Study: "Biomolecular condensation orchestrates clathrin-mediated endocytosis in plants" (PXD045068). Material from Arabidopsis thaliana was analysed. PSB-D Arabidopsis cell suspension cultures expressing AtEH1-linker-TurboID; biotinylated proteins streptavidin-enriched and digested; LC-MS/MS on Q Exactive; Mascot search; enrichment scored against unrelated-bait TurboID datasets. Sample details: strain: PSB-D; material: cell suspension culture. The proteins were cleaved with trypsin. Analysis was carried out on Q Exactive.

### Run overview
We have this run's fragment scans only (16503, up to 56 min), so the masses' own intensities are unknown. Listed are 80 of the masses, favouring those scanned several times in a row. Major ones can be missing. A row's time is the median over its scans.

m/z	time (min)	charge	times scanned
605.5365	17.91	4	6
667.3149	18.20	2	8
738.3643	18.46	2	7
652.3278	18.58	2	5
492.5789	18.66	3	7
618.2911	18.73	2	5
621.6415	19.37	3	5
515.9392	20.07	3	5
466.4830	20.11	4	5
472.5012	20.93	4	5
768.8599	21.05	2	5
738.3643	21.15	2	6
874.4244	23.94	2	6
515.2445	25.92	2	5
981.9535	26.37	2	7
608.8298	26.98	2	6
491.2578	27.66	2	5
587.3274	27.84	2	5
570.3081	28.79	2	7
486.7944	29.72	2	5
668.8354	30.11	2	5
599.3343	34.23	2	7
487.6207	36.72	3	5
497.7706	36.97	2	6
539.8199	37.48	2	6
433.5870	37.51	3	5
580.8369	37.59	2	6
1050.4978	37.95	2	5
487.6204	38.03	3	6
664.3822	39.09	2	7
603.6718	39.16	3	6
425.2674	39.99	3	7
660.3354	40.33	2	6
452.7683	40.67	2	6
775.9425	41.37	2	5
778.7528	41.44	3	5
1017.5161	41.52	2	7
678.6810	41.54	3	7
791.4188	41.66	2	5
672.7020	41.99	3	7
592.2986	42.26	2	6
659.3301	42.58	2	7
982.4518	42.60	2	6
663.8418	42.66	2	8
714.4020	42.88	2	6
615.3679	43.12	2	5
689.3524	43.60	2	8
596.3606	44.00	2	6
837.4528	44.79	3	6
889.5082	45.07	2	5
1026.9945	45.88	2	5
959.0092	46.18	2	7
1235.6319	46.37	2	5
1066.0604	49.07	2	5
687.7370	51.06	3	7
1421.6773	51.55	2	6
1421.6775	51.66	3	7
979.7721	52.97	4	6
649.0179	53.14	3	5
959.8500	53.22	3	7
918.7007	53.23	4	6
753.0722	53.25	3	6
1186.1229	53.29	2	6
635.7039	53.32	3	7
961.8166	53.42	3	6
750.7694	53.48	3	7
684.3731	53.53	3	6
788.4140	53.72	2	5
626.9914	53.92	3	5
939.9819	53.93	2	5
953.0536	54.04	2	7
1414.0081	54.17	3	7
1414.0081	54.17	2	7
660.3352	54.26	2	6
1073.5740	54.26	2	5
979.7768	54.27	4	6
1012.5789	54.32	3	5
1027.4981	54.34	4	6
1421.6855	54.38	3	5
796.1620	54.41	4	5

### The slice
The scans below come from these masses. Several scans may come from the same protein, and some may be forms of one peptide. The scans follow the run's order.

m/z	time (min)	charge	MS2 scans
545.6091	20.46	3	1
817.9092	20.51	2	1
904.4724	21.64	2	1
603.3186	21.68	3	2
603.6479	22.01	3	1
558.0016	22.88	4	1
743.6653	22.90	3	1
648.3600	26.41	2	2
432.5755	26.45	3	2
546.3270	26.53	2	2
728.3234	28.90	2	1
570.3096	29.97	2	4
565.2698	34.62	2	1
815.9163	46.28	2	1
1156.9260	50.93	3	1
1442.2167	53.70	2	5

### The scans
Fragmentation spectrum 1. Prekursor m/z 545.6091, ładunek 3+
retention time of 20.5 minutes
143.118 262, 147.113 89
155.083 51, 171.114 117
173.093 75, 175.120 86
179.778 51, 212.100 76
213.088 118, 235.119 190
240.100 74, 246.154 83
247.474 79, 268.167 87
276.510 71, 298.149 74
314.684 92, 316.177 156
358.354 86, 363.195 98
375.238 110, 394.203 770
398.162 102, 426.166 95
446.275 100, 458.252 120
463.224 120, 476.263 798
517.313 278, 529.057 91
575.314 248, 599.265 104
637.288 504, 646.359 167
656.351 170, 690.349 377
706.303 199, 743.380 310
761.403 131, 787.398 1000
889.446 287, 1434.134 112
Interpreted peaks:
* 147.113 = y1+ +K
* 575.314 = y6+
* 690.349 = y7+ +D
* 787.398 = y8+ +P
* 394.203 = y8++
* 235.119 = b2+ +HP
* 476.263 = b5+ +VAA
* 761.403 = b8+ +PTS
* 316.177 = b3-H2O+
* 458.252 = b5-H2O+
* 656.351 = b7-H2O+
* 743.380 = b8-H2O+
* 143.118 = internal-VA-CO
* 155.083 = internal-AT-H2O
* 171.114 = internal-VA
* 173.093 = internal-AT
* 213.088 = internal-PD
* 268.167 = internal-PVA
First choice: HPVAAPTSSPDANAATK [0.90]

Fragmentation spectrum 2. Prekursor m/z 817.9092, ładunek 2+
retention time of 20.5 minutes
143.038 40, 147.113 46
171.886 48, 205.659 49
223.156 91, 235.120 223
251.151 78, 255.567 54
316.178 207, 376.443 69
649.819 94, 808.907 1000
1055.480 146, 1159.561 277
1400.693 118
Interpreted peaks:
* 147.113 = y1+ +K
* 1159.561 = y12+
* 1400.693 = y15+ +VAA
* 235.120 = b2+ +HP
* 316.178 = b3-H2O+
* 649.819 = b14-H2O++
* 808.907 = parent-H2O++
First choice: HPVAAPTSSPDANAATK [0.60]; or something else [0.40]

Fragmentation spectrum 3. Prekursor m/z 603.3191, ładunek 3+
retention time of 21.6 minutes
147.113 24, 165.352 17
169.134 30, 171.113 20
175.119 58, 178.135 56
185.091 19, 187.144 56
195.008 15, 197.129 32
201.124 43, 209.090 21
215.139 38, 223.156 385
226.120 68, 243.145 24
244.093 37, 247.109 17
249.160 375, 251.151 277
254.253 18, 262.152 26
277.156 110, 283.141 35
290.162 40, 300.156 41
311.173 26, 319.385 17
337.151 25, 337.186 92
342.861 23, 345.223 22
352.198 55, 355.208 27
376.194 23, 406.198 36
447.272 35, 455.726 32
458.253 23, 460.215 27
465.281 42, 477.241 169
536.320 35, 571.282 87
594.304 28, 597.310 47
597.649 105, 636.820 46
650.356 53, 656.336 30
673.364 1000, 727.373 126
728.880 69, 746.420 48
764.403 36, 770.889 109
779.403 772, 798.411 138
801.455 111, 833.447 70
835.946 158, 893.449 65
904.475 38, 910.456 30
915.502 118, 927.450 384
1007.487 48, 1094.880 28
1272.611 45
Interpreted peaks:
* 175.119 = y1+ +R
* 262.152 = y2+ +S
* 376.194 = y3+ +N
* 477.241 = y4+ +T
* 673.364 = y6+ +PV
* 337.186 = y6++
* 801.455 = y7+ +K
* 915.502 = y8+ +N
* 458.253 = y8++
* 636.820 = y11++ +NNE
* 728.880 = y13++ +LA
* 779.403 = y14++ +T
* 835.946 = y15++ +I
* 251.151 = b2+ +HI
* 352.198 = b3+ +T
* 465.281 = b4+ +L
* 536.320 = b5+ +A
* 650.356 = b6+ +N
* 764.403 = b7+ +N
* 893.449 = b8+ +E
* 1007.487 = b9+ +N
* 460.215 = y4-NH3+
* 656.336 = y6-NH3+
* 571.282 = y10-NH3++
* 770.889 = y14-NH3++
* 447.272 = b4-H2O+
* 223.156 = a2+
* 597.310 = parent-H2O+++
* 597.649 = parent-NH3+++
* 904.475 = parent++
* 169.134 = internal-PV-CO
* 187.144 = internal-IT-CO
* 197.129 = internal-PV
* 201.124 = internal-VT
* 215.139 = internal-IT
* 243.145 = internal-NK
* 244.093 = internal-NE
First choice: HITLANNENKPVTNSR [0.99]
Further peaks fit a co-eluting peptide: YIEAGVSEHAK, 2+, precursor 602.30. Ions: y1+ 147.113, b2+ 277.156, y3+ 355.208, b3+ 406.198, y7+ 727.373, y8+ 798.411, y9+ 927.450

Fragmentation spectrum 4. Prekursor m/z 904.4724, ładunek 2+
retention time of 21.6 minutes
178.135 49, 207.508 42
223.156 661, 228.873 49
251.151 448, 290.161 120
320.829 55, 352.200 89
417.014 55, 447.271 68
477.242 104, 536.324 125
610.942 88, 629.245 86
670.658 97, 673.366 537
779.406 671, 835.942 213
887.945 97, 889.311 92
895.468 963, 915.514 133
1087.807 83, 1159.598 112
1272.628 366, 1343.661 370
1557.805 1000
The same neutral mass as scan 3, in a different charge state and at about the same time. Recurring here: scan 3's b2+, b3+, b5+, y4+, y6+, y8+, y14++ and y15++.
Interpreted peaks:
* 477.242 = y4+
* 673.366 = y6+ +PV
* 915.514 = y8+ +NK
* 1272.628 = y11+ +NNE
* 1343.661 = y12+ +A
* 1557.805 = y14+ +TL
* 779.406 = y14++
* 835.942 = y15++ +I
* 251.151 = b2+ +HI
* 352.200 = b3+ +T
* 536.324 = b5+ +LA
* 447.271 = b4-H2O+
* 223.156 = a2+
* 895.468 = parent-H2O++
First choice: HITLANNENKPVTNSR [0.99]

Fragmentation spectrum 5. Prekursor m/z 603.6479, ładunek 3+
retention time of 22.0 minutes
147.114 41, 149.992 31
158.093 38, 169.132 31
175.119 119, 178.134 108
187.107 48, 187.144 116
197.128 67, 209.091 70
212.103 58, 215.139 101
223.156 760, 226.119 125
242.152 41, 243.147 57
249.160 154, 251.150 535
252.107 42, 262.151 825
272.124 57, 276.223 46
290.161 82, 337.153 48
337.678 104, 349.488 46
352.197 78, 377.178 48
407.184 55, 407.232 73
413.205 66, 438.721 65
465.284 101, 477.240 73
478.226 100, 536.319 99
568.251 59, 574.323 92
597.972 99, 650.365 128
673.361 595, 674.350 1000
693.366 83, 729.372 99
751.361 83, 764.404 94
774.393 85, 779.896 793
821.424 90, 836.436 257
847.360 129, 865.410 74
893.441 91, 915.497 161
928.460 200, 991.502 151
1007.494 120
Against scan 3, this peptide measures about 0.99 Da heavier. Recurring here: that scan's b4+, b5+, b6+, b7+, b8+, b9+, y1+ and y2+. Moved by the same mass, divided by the ion's charge: scan 3's y3+ to 377.178, y4+ to 478.226, y6+ to 674.350, y6++ to 337.678, y13++ to 729.372.
Interpreted peaks:
* 175.119 = y1+ +R
* 262.151 = y2+ +S
* 377.178 = y3+ +N[Deamidated]
* 478.226 = y4+ +T
* 674.350 = y6+ +PV
* 337.678 = y6++
* 729.372 = y13++
* 779.896 = y14++ +T
* 836.436 = y15++ +I
* 251.150 = b2+ +HI
* 352.197 = b3+ +T
* 465.284 = b4+ +L
* 536.319 = b5+ +A
* 650.365 = b6+ +N
* 764.404 = b7+ +N
* 893.441 = b8+ +E
* 1007.494 = b9+ +N
* 774.393 = b14++
* 158.093 = y1-NH3+
* 438.721 = b8-NH3++
* 223.156 = a2+
* 597.972 = parent-NH3+++
* 169.132 = internal-PV-CO
* 187.144 = internal-IT-CO
* 197.128 = internal-PV
* 215.139 = internal-IT
* 243.147 = internal-NK
* 413.205 = internal-PVTN[Deamidated]
First choice: HITLANNENKPVTN[Deamidated]SR [0.99]

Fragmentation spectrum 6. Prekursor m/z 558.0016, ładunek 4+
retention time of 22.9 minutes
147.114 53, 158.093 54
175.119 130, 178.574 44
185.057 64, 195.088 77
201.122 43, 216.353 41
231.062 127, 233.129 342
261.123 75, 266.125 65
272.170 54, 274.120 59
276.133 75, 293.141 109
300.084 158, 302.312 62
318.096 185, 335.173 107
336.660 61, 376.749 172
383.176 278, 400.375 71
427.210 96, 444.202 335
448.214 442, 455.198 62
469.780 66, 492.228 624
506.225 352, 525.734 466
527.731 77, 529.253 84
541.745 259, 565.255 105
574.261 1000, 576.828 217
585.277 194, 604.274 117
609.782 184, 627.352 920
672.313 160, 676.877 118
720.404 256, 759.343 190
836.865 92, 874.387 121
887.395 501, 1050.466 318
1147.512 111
Interpreted peaks:
* 175.119 = y1+ +R
* 448.214 = y4+ +GSE
* 585.277 = y5+ +H
* 293.141 = y5++
* 672.313 = y6+ +S
* 336.660 = y6++
* 759.343 = y7+ +S
* 887.395 = y9+ +GA
* 444.202 = y9++
* 1050.466 = y10+ +Y
* 525.734 = y10++
* 1147.512 = y11+ +P
* 574.261 = y11++
* 383.176 = y11+++
* 609.782 = y12++ +A
* 836.865 = y16++
* 874.387 = b8+
* 506.225 = b9++ +H
* 541.745 = b10++ +A
* 158.093 = y1-NH3+
* 565.255 = y11-H2O++
* 274.120 = b3-H2O+
* 195.088 = internal-GH
* 233.129 = internal-PY-CO
* 261.123 = internal-PY
* 266.125 = internal-QH
* 276.133 = internal-FQ
First choice: GSFQHPYGHAPYGASSHGSER [0.99]

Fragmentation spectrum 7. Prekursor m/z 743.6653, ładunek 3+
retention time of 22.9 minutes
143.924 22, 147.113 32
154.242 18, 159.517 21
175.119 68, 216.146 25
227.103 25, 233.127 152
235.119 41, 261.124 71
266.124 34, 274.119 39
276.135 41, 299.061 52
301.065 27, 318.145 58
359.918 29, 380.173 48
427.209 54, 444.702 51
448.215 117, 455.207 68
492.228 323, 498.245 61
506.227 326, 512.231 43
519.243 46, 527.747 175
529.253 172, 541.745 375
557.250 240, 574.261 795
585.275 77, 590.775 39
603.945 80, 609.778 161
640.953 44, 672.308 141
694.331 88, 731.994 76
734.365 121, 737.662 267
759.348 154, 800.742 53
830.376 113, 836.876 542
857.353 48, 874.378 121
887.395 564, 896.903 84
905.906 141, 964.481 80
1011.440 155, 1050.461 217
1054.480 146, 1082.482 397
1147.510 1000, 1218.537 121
Same neutral mass as scan 6, in a different charge state and at about the same time. Recurring here: that scan's y6+, y7+, y9+, y10+, y11+, y11++, y12++ and y16++.
Interpreted peaks:
* 175.119 = y1+ +R
* 448.215 = y4+ +GSE
* 585.275 = y5+ +H
* 672.308 = y6+ +S
* 759.348 = y7+ +S
* 380.173 = y7++
* 830.376 = y8+ +A
* 887.395 = y9+ +G
* 1050.461 = y10+ +Y
* 1147.510 = y11+ +P
* 574.261 = y11++
* 1218.537 = y12+ +A
* 609.778 = y12++
* 836.876 = y16++
* 557.250 = b5+
* 874.378 = b8+ +PYG
* 1011.440 = b9+ +H
* 506.227 = b9++
* 1082.482 = b10+ +A
* 541.745 = b10++
* 896.903 = y17-NH3++
* 274.119 = b3-H2O+
* 857.353 = b8-NH3+
* 529.253 = a5+
* 1054.480 = a10+
* 737.662 = parent-H2O+++
* 233.127 = internal-PY-CO
* 235.119 = internal-HP
* 261.124 = internal-PY
* 266.124 = internal-QH
* 276.135 = internal-FQ
* 318.145 = internal-PYG
* 455.207 = internal-HPYG
First choice: GSFQHPYGHAPYGASSHGSER [0.99]

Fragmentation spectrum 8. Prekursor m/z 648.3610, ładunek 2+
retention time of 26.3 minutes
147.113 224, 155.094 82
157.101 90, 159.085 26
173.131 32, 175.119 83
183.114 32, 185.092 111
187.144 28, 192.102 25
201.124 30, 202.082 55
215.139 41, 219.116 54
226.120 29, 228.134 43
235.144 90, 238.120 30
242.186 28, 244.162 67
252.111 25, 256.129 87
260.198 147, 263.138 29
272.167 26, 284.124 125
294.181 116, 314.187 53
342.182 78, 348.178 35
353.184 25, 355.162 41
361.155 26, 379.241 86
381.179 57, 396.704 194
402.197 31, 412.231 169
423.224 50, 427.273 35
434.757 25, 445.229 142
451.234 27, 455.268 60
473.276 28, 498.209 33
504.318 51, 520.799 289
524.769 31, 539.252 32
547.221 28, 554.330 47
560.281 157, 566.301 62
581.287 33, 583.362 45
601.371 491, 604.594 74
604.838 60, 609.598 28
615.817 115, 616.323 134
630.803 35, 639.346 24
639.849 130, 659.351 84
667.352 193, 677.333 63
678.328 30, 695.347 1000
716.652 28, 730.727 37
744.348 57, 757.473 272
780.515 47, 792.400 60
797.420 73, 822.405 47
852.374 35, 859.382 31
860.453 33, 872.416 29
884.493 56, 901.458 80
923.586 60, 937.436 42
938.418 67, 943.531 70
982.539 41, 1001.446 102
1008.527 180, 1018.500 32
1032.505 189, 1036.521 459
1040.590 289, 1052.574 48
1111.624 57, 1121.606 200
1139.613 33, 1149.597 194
Interpreted peaks:
* 147.113 = y1+ +K
* 260.198 = y2+ +I
* 504.318 = y4+ +PF
* 601.371 = y5+ +P
* 884.493 = y8+ +PGE
* 1052.574 = y10+ +PA
* 1139.613 = y11+ +S
* 412.231 = b4+
* 566.301 = b6+ +PG
* 695.347 = b7+ +E
* 348.178 = b7++
* 792.400 = b8+ +P
* 396.704 = b8++
* 445.229 = b9++ +P
* 1036.521 = b10+ +F
* 1149.597 = b11+ +I
* 242.186 = y2-H2O+
* 1121.606 = y11-H2O+
* 677.333 = b7-H2O+
* 667.352 = a7+
* 1008.527 = a10+
* 639.849 = parent-NH3++
* 185.092 = internal-SP
* 226.120 = internal-APG
* 238.120 = internal-SPA-H2O
* 256.129 = internal-SPA
* 284.124 = internal-PGE
* 342.182 = internal-PPF
* 353.184 = internal-SPAP
* 355.162 = internal-APGE
* 381.179 = internal-PGEP
* 455.268 = internal-PPFI
First choice: RSPAPGEPPFIK [0.99]

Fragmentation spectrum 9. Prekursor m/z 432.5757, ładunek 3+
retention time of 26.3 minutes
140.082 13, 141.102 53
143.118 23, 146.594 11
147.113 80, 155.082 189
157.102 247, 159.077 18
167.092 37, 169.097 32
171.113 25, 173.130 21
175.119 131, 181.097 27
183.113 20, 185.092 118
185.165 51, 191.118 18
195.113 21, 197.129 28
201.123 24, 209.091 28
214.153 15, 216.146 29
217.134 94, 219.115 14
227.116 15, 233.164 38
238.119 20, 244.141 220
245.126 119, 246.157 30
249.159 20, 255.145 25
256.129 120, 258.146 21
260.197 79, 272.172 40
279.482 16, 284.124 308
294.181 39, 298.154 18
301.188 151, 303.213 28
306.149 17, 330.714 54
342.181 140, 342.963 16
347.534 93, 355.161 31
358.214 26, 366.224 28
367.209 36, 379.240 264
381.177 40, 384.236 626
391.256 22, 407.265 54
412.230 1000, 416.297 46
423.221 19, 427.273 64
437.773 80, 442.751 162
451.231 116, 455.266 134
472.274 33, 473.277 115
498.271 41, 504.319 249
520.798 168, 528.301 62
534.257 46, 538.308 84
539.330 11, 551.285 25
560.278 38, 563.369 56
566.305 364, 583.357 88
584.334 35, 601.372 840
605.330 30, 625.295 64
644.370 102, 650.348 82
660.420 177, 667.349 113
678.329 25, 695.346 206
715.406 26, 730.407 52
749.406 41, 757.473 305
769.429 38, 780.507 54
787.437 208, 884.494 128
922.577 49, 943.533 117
The same neutral mass as scan 8, in a different charge state and at about the same time. The peaks in common include that scan's b4+, b6+, b7+, y1+, y2+, y4+, y5+ and y8+.
Interpreted peaks:
* 147.113 = y1+ +K
* 260.197 = y2+ +I
* 407.265 = y3+ +F
* 504.319 = y4+ +P
* 601.372 = y5+ +P
* 301.188 = y5++
* 730.407 = y6+ +E
* 787.437 = y7+ +G
* 884.494 = y8+ +P
* 442.751 = y8++
* 244.141 = b2+ +RS
* 412.230 = b4+ +PA
* 255.145 = b5++ +P
* 566.305 = b6+ +G
* 695.346 = b7+ +E
* 769.429 = y7-H2O+
* 227.116 = b2-NH3+
* 216.146 = a2+
* 384.236 = a4+
* 538.308 = a6+
* 667.349 = a7+
* 141.102 = internal-PA-CO
* 155.082 = internal-PG
* 169.097 = internal-PA
* 185.092 = internal-SP
* 195.113 = internal-PP
* 238.119 = internal-SPA-H2O
* 256.129 = internal-SPA
* 284.124 = internal-PGE
* 342.181 = internal-PPF
* 355.161 = internal-APGE
* 358.214 = internal-PFI
* 381.177 = internal-PGEP
* 455.266 = internal-PPFI
* 625.295 = internal-PGEPPF
First choice: RSPAPGEPPFIK [0.99]

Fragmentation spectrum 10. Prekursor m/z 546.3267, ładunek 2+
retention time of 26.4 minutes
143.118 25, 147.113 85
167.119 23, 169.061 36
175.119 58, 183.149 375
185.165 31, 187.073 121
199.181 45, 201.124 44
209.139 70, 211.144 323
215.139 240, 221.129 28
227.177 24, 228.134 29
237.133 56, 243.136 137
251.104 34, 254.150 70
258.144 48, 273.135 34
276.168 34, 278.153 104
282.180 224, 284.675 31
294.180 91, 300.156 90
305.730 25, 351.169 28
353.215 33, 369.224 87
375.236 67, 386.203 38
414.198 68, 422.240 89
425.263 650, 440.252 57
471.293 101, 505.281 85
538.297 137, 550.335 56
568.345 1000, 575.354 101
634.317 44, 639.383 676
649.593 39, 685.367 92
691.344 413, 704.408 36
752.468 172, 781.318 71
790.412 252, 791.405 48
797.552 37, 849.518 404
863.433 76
Interpreted peaks:
* 147.113 = y1+ +K
* 471.293 = y4+ +PVQ
* 568.345 = y5+ +P
* 284.675 = y5++
* 639.383 = y6+ +A
* 752.468 = y7+ +L
* 849.518 = y8+ +P
* 425.263 = y8++
* 243.136 = b2+ +IE
* 258.144 = y2-NH3+
* 215.139 = a2+
* 183.149 = internal-PL-CO
* 211.144 = internal-PL
* 228.134 = internal-VQ
* 282.180 = internal-PLA
* 294.180 = internal-PPV
* 422.240 = internal-PPVQ
* 575.354 = internal-PLAPPV
First choice: IEPLAPPVQK [0.99]
Further peaks fit a co-eluting peptide: EGIVGEAGVMK, 2+, precursor 545.28. Ions: b2+ 187.073, y2+ 278.153, b3+ 300.156, y5+ 505.281, y7+ 691.344, y8+ 790.412

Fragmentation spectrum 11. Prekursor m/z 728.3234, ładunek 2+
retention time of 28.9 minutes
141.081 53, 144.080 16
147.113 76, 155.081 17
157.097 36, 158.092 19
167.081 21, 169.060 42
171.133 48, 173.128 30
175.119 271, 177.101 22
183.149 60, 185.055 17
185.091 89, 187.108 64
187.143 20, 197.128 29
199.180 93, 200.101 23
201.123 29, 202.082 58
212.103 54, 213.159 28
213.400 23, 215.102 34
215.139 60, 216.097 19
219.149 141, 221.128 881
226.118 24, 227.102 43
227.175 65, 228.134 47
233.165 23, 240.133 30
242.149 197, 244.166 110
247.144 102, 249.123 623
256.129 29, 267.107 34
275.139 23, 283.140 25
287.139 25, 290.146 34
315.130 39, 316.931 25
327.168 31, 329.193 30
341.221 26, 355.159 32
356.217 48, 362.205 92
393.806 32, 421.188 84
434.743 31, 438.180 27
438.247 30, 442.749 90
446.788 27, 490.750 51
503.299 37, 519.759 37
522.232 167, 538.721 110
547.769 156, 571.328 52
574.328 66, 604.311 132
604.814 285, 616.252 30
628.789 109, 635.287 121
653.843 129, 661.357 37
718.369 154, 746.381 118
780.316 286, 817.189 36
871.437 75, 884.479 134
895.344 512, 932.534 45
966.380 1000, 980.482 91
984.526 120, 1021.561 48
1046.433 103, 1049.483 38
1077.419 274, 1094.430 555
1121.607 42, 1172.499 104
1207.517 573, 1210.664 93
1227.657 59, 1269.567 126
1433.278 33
Interpreted peaks:
* 175.119 = y1+ +R
* 290.146 = y2+ +D
* 421.188 = y3+ +M
* 522.232 = y4+ +T
* 780.316 = y6+ +EE
* 895.344 = y7+ +D
* 966.380 = y8+ +A
* 1094.430 = y9+ +Q
* 1207.517 = y10+ +L
* 249.123 = b2+ +TF
* 362.205 = b3+ +L
* 158.092 = y1-NH3+
* 1077.419 = y9-NH3+
* 538.721 = y9-H2O++
* 221.128 = a2+
* 200.101 = internal-QA
* 242.149 = internal-LQ
* 315.130 = internal-QAD
First choice: TFLQADEETMDR [0.99]

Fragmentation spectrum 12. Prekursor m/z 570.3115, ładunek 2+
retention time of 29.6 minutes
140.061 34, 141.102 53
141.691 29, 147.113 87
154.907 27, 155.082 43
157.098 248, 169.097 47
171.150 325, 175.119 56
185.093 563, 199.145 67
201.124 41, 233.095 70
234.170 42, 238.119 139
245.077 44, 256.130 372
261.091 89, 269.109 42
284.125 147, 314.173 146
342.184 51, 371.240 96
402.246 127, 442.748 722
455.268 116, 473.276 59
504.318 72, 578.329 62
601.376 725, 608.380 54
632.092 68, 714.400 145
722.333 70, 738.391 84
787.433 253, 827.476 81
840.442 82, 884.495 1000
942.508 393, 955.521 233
Relative to scan 9, this peptide measures about 156.10 Da lighter. Recurring here: that scan's y1+, y4+, y5+, y7+, y8+ and y8++. Moved by the same mass: scan 9's b4+ to 256.130 (b3+ here).
Interpreted peaks:
* 147.113 = y1+ +K
* 504.318 = y4+ +PFI
* 601.376 = y5+ +P
* 787.433 = y7+ +GE
* 884.495 = y8+ +P
* 442.748 = y8++
* 955.521 = y9+ +A
* 185.093 = b2+ +SP
* 256.130 = b3+ +A
* 238.119 = b3-H2O+
* 157.098 = a2+
* 141.102 = internal-PA-CO
* 155.082 = internal-PG
* 169.097 = internal-PA
* 284.125 = internal-PGE
* 455.268 = internal-PPFI
First choice: SPAPGEPPFIK [0.90]

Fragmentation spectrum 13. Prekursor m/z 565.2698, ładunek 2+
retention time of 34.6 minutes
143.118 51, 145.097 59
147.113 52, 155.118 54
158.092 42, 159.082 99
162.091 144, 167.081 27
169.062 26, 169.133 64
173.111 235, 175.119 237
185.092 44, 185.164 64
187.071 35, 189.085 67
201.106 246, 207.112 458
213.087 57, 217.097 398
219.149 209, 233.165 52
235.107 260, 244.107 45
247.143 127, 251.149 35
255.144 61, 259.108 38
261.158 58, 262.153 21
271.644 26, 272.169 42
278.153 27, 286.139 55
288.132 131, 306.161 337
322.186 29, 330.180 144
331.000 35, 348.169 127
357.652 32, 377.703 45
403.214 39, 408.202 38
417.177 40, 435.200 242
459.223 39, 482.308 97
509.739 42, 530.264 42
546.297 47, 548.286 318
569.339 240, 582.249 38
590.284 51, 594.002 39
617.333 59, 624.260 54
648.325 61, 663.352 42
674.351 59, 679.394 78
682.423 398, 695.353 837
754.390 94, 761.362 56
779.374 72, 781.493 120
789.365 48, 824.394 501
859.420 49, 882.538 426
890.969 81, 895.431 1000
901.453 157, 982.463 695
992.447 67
Interpreted peaks:
* 175.119 = y1+ +R
* 306.161 = y2+ +M
* 435.200 = y3+ +E
* 548.286 = y4+ +I
* 895.431 = y7+ +AEF
* 982.463 = y8+ +S
* 235.107 = b2+ +FS
* 582.249 = b5+ +AEF
* 824.394 = b7+ +IE
* 158.092 = y1-NH3+
* 217.097 = b2-H2O+
* 288.132 = b3-H2O+
* 417.177 = b4-H2O+
* 207.112 = a2+
* 278.153 = a3+
* 233.165 = internal-FI-CO
* 261.158 = internal-FI
First choice: FSAEFIEMR [0.99]

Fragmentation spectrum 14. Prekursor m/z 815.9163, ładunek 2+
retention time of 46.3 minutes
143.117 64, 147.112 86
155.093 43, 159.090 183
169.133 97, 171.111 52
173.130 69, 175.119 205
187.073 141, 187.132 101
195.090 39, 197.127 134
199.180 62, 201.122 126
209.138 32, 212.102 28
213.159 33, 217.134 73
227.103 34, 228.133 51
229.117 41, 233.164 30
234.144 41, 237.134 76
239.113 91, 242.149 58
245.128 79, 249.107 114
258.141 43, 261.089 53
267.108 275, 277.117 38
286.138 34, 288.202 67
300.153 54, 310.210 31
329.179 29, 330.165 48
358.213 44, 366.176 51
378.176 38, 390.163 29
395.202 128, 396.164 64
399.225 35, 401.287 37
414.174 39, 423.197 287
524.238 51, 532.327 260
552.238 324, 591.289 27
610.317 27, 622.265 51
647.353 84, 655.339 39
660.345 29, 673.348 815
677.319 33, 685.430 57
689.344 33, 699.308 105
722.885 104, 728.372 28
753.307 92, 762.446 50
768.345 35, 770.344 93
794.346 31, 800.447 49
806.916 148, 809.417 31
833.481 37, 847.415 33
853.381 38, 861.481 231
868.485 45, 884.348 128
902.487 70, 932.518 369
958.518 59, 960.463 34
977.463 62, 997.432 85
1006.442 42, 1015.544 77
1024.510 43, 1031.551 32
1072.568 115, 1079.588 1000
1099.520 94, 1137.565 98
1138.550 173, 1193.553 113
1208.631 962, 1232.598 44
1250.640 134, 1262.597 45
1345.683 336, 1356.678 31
Interpreted peaks:
* 175.119 = y1+ +R
* 288.202 = y2+ +L
* 401.287 = y3+ +L
* 532.327 = y4+ +M
* 647.353 = y5+ +D
* 861.481 = y7+ +TL
* 932.518 = y8+ +A
* 1079.588 = y9+ +F
* 1208.631 = y10+ +E
* 1345.683 = y11+ +H
* 673.348 = y11++
* 722.885 = y12++ +V
* 187.073 = b2+ +DA
* 286.138 = b3+ +V
* 423.197 = b4+ +H
* 552.238 = b5+ +E
* 699.308 = b6+ +F
* 770.344 = b7+ +A
* 853.381 = b8-H2O+
* 258.141 = a3+
* 395.202 = a4+
* 806.916 = parent-H2O++
* 143.117 = internal-AV-CO
* 171.111 = internal-AV
* 201.122 = internal-LD-CO
* 209.138 = internal-VH-CO
* 229.117 = internal-LD
* 237.134 = internal-VH
* 239.113 = internal-HE-CO
* 267.108 = internal-HE
* 277.117 = internal-EF
* 330.165 = internal-TLD
* 358.213 = internal-MLL
* 366.176 = internal-VHE
* 396.164 = internal-HEF-H2O
* 414.174 = internal-HEF
First choice: DAVHEFATLDMLLR [0.99]

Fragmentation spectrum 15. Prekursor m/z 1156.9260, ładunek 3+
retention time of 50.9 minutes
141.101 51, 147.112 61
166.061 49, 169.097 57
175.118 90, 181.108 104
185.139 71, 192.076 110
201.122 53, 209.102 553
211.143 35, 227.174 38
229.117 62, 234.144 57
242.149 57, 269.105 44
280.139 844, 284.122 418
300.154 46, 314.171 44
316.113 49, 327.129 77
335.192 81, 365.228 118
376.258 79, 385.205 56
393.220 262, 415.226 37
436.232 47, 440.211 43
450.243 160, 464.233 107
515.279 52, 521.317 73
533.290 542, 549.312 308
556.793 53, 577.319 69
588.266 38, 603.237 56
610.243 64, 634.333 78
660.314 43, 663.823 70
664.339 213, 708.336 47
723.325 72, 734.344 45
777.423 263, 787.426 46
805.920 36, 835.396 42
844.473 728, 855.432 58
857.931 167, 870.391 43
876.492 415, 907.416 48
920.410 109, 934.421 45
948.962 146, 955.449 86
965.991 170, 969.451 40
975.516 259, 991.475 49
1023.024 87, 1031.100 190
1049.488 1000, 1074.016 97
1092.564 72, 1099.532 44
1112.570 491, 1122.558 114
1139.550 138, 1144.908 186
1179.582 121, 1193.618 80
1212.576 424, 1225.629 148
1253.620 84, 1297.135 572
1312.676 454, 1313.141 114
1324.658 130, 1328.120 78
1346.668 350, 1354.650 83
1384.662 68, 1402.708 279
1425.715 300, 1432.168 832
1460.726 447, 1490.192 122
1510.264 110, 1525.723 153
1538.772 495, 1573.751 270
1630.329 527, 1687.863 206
Interpreted peaks:
* 147.112 = y1+ +K
* 234.144 = y2+ +S
* 335.192 = y3+ +T
* 436.232 = y4+ +T
* 533.290 = y5+ +P
* 634.333 = y6+ +T
* 844.473 = y8+ +PL
* 975.516 = y9+ +M
* 1112.570 = y10+ +H
* 556.793 = y10++
* 1312.676 = y12+ +SL
* 1687.863 = y15+ +DFI
* 965.991 = y18++ +ATA
* 1253.620 = y23++
* 1297.135 = y24++ +S
* 1346.668 = y25++ +V
* 1460.726 = y27++ +DL
* 1510.264 = y28++ +V
* 209.102 = b2+ +AH
* 280.139 = b3+ +A
* 393.220 = b4+ +I
* 450.243 = b5+ +G
* 549.312 = b6+ +V
* 664.339 = b7+ +D
* 777.423 = b8+ +L
* 876.492 = b9+ +V
* 1225.629 = b12+ +SFD
* 1354.650 = b13+ +E
* 1425.715 = b14+ +A
* 1538.772 = b15+ +L
* 948.962 = b19++
* 1122.558 = b22++ +FIS
* 1313.141 = b25++ +LHM
* 515.279 = y5-H2O+
* 1092.564 = b11-H2O+
* 181.108 = a2+
* 365.228 = a4+
* 521.317 = a6+
* 201.122 = internal-IS
* 211.143 = internal-PL
* 229.117 = internal-DL
* 242.149 = internal-AIG
* 269.105 = internal-HM
* 300.154 = internal-TPT
* 314.171 = internal-EAL
* 316.113 = internal-DEA
* 385.205 = internal-IGVD
First choice: AHAIGVDLVSFDEALATADFISLHMPLTPTTSK [0.99]

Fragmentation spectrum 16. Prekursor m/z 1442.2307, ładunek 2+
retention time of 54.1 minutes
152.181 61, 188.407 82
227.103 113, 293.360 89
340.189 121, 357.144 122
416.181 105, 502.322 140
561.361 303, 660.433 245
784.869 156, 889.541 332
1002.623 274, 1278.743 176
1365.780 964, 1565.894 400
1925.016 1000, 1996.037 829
Interpreted peaks:
* 561.361 = y5+
* 660.433 = y6+ +V
* 889.541 = y8+ +TQ
* 1002.623 = y9+ +L
* 1278.743 = y11+ +EF
* 1365.780 = y12+ +S
* 1565.894 = y14+ +SI
* 1925.016 = y17+ +TEE
* 1996.037 = y18+ +A
* 357.144 = b4-H2O+
* 227.103 = internal-PE
* 340.189 = internal-PEL
First choice: ESSASSPELATEESISEFLTQVTTLVK [0.90]

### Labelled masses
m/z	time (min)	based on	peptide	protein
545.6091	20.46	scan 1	HPVAAPTSSPDANAATK	RAR1
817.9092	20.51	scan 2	HPVAAPTSSPDANAATK (uncertain)	RAR1, if the peptide is right
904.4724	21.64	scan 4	HITLANNENKPVTNSR	ECT1
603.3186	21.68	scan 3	HITLANNENKPVTNSR	ECT1
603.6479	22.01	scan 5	HITLANNENKPVTN[Deamidated]SR	ECT1
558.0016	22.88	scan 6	GSFQHPYGHAPYGASSHGSER	ECT1
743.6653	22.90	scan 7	GSFQHPYGHAPYGASSHGSER	ECT1
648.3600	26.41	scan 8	RSPAPGEPPFIK	BCCP1
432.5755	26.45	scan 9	RSPAPGEPPFIK	BCCP1
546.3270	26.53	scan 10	IEPLAPPVQK	RAR1
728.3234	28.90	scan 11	TFLQADEETMDR	SNX1
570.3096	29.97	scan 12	SPAPGEPPFIK	BCCP1
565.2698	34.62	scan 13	FSAEFIEMR	SNX1
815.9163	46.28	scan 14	DAVHEFATLDMLLR	CXE11
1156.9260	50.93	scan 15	AHAIGVDLVSFDEALATADFISLHMPLTPTTSK	PGDH1
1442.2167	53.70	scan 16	ESSASSPELATEESISEFLTQVTTLVK	BCCP1

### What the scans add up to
- Scans 1 and 10: 2 peptides of Cysteine and histidine-rich domain-containing protein RAR1 (RAR1, Q9SE33). These scans cover residues 85-101 and 139-148 of its 226 residues. Scan 2 may belong here too.
- Scans 3, 4, 5, 6 and 7: 2 peptides of YTH domain-containing protein ECT1 (ECT1, Q3MK94). These scans cover residues 42-62 and 350-365 of its 428 residues.
- Scans 8, 9, 12 and 16: 3 peptides of Biotin carboxyl carrier protein of acetyl-CoA carboxylase 1, chloroplastic (BCCP1, Q42533). These scans cover residues 94-120 and 216-227 of its 280 residues.
- Scans 11 and 13: 2 peptides of Sorting nexin 1 (SNX1, Q9FG38). These scans cover residues 101-109 and 134-145 of its 402 residues.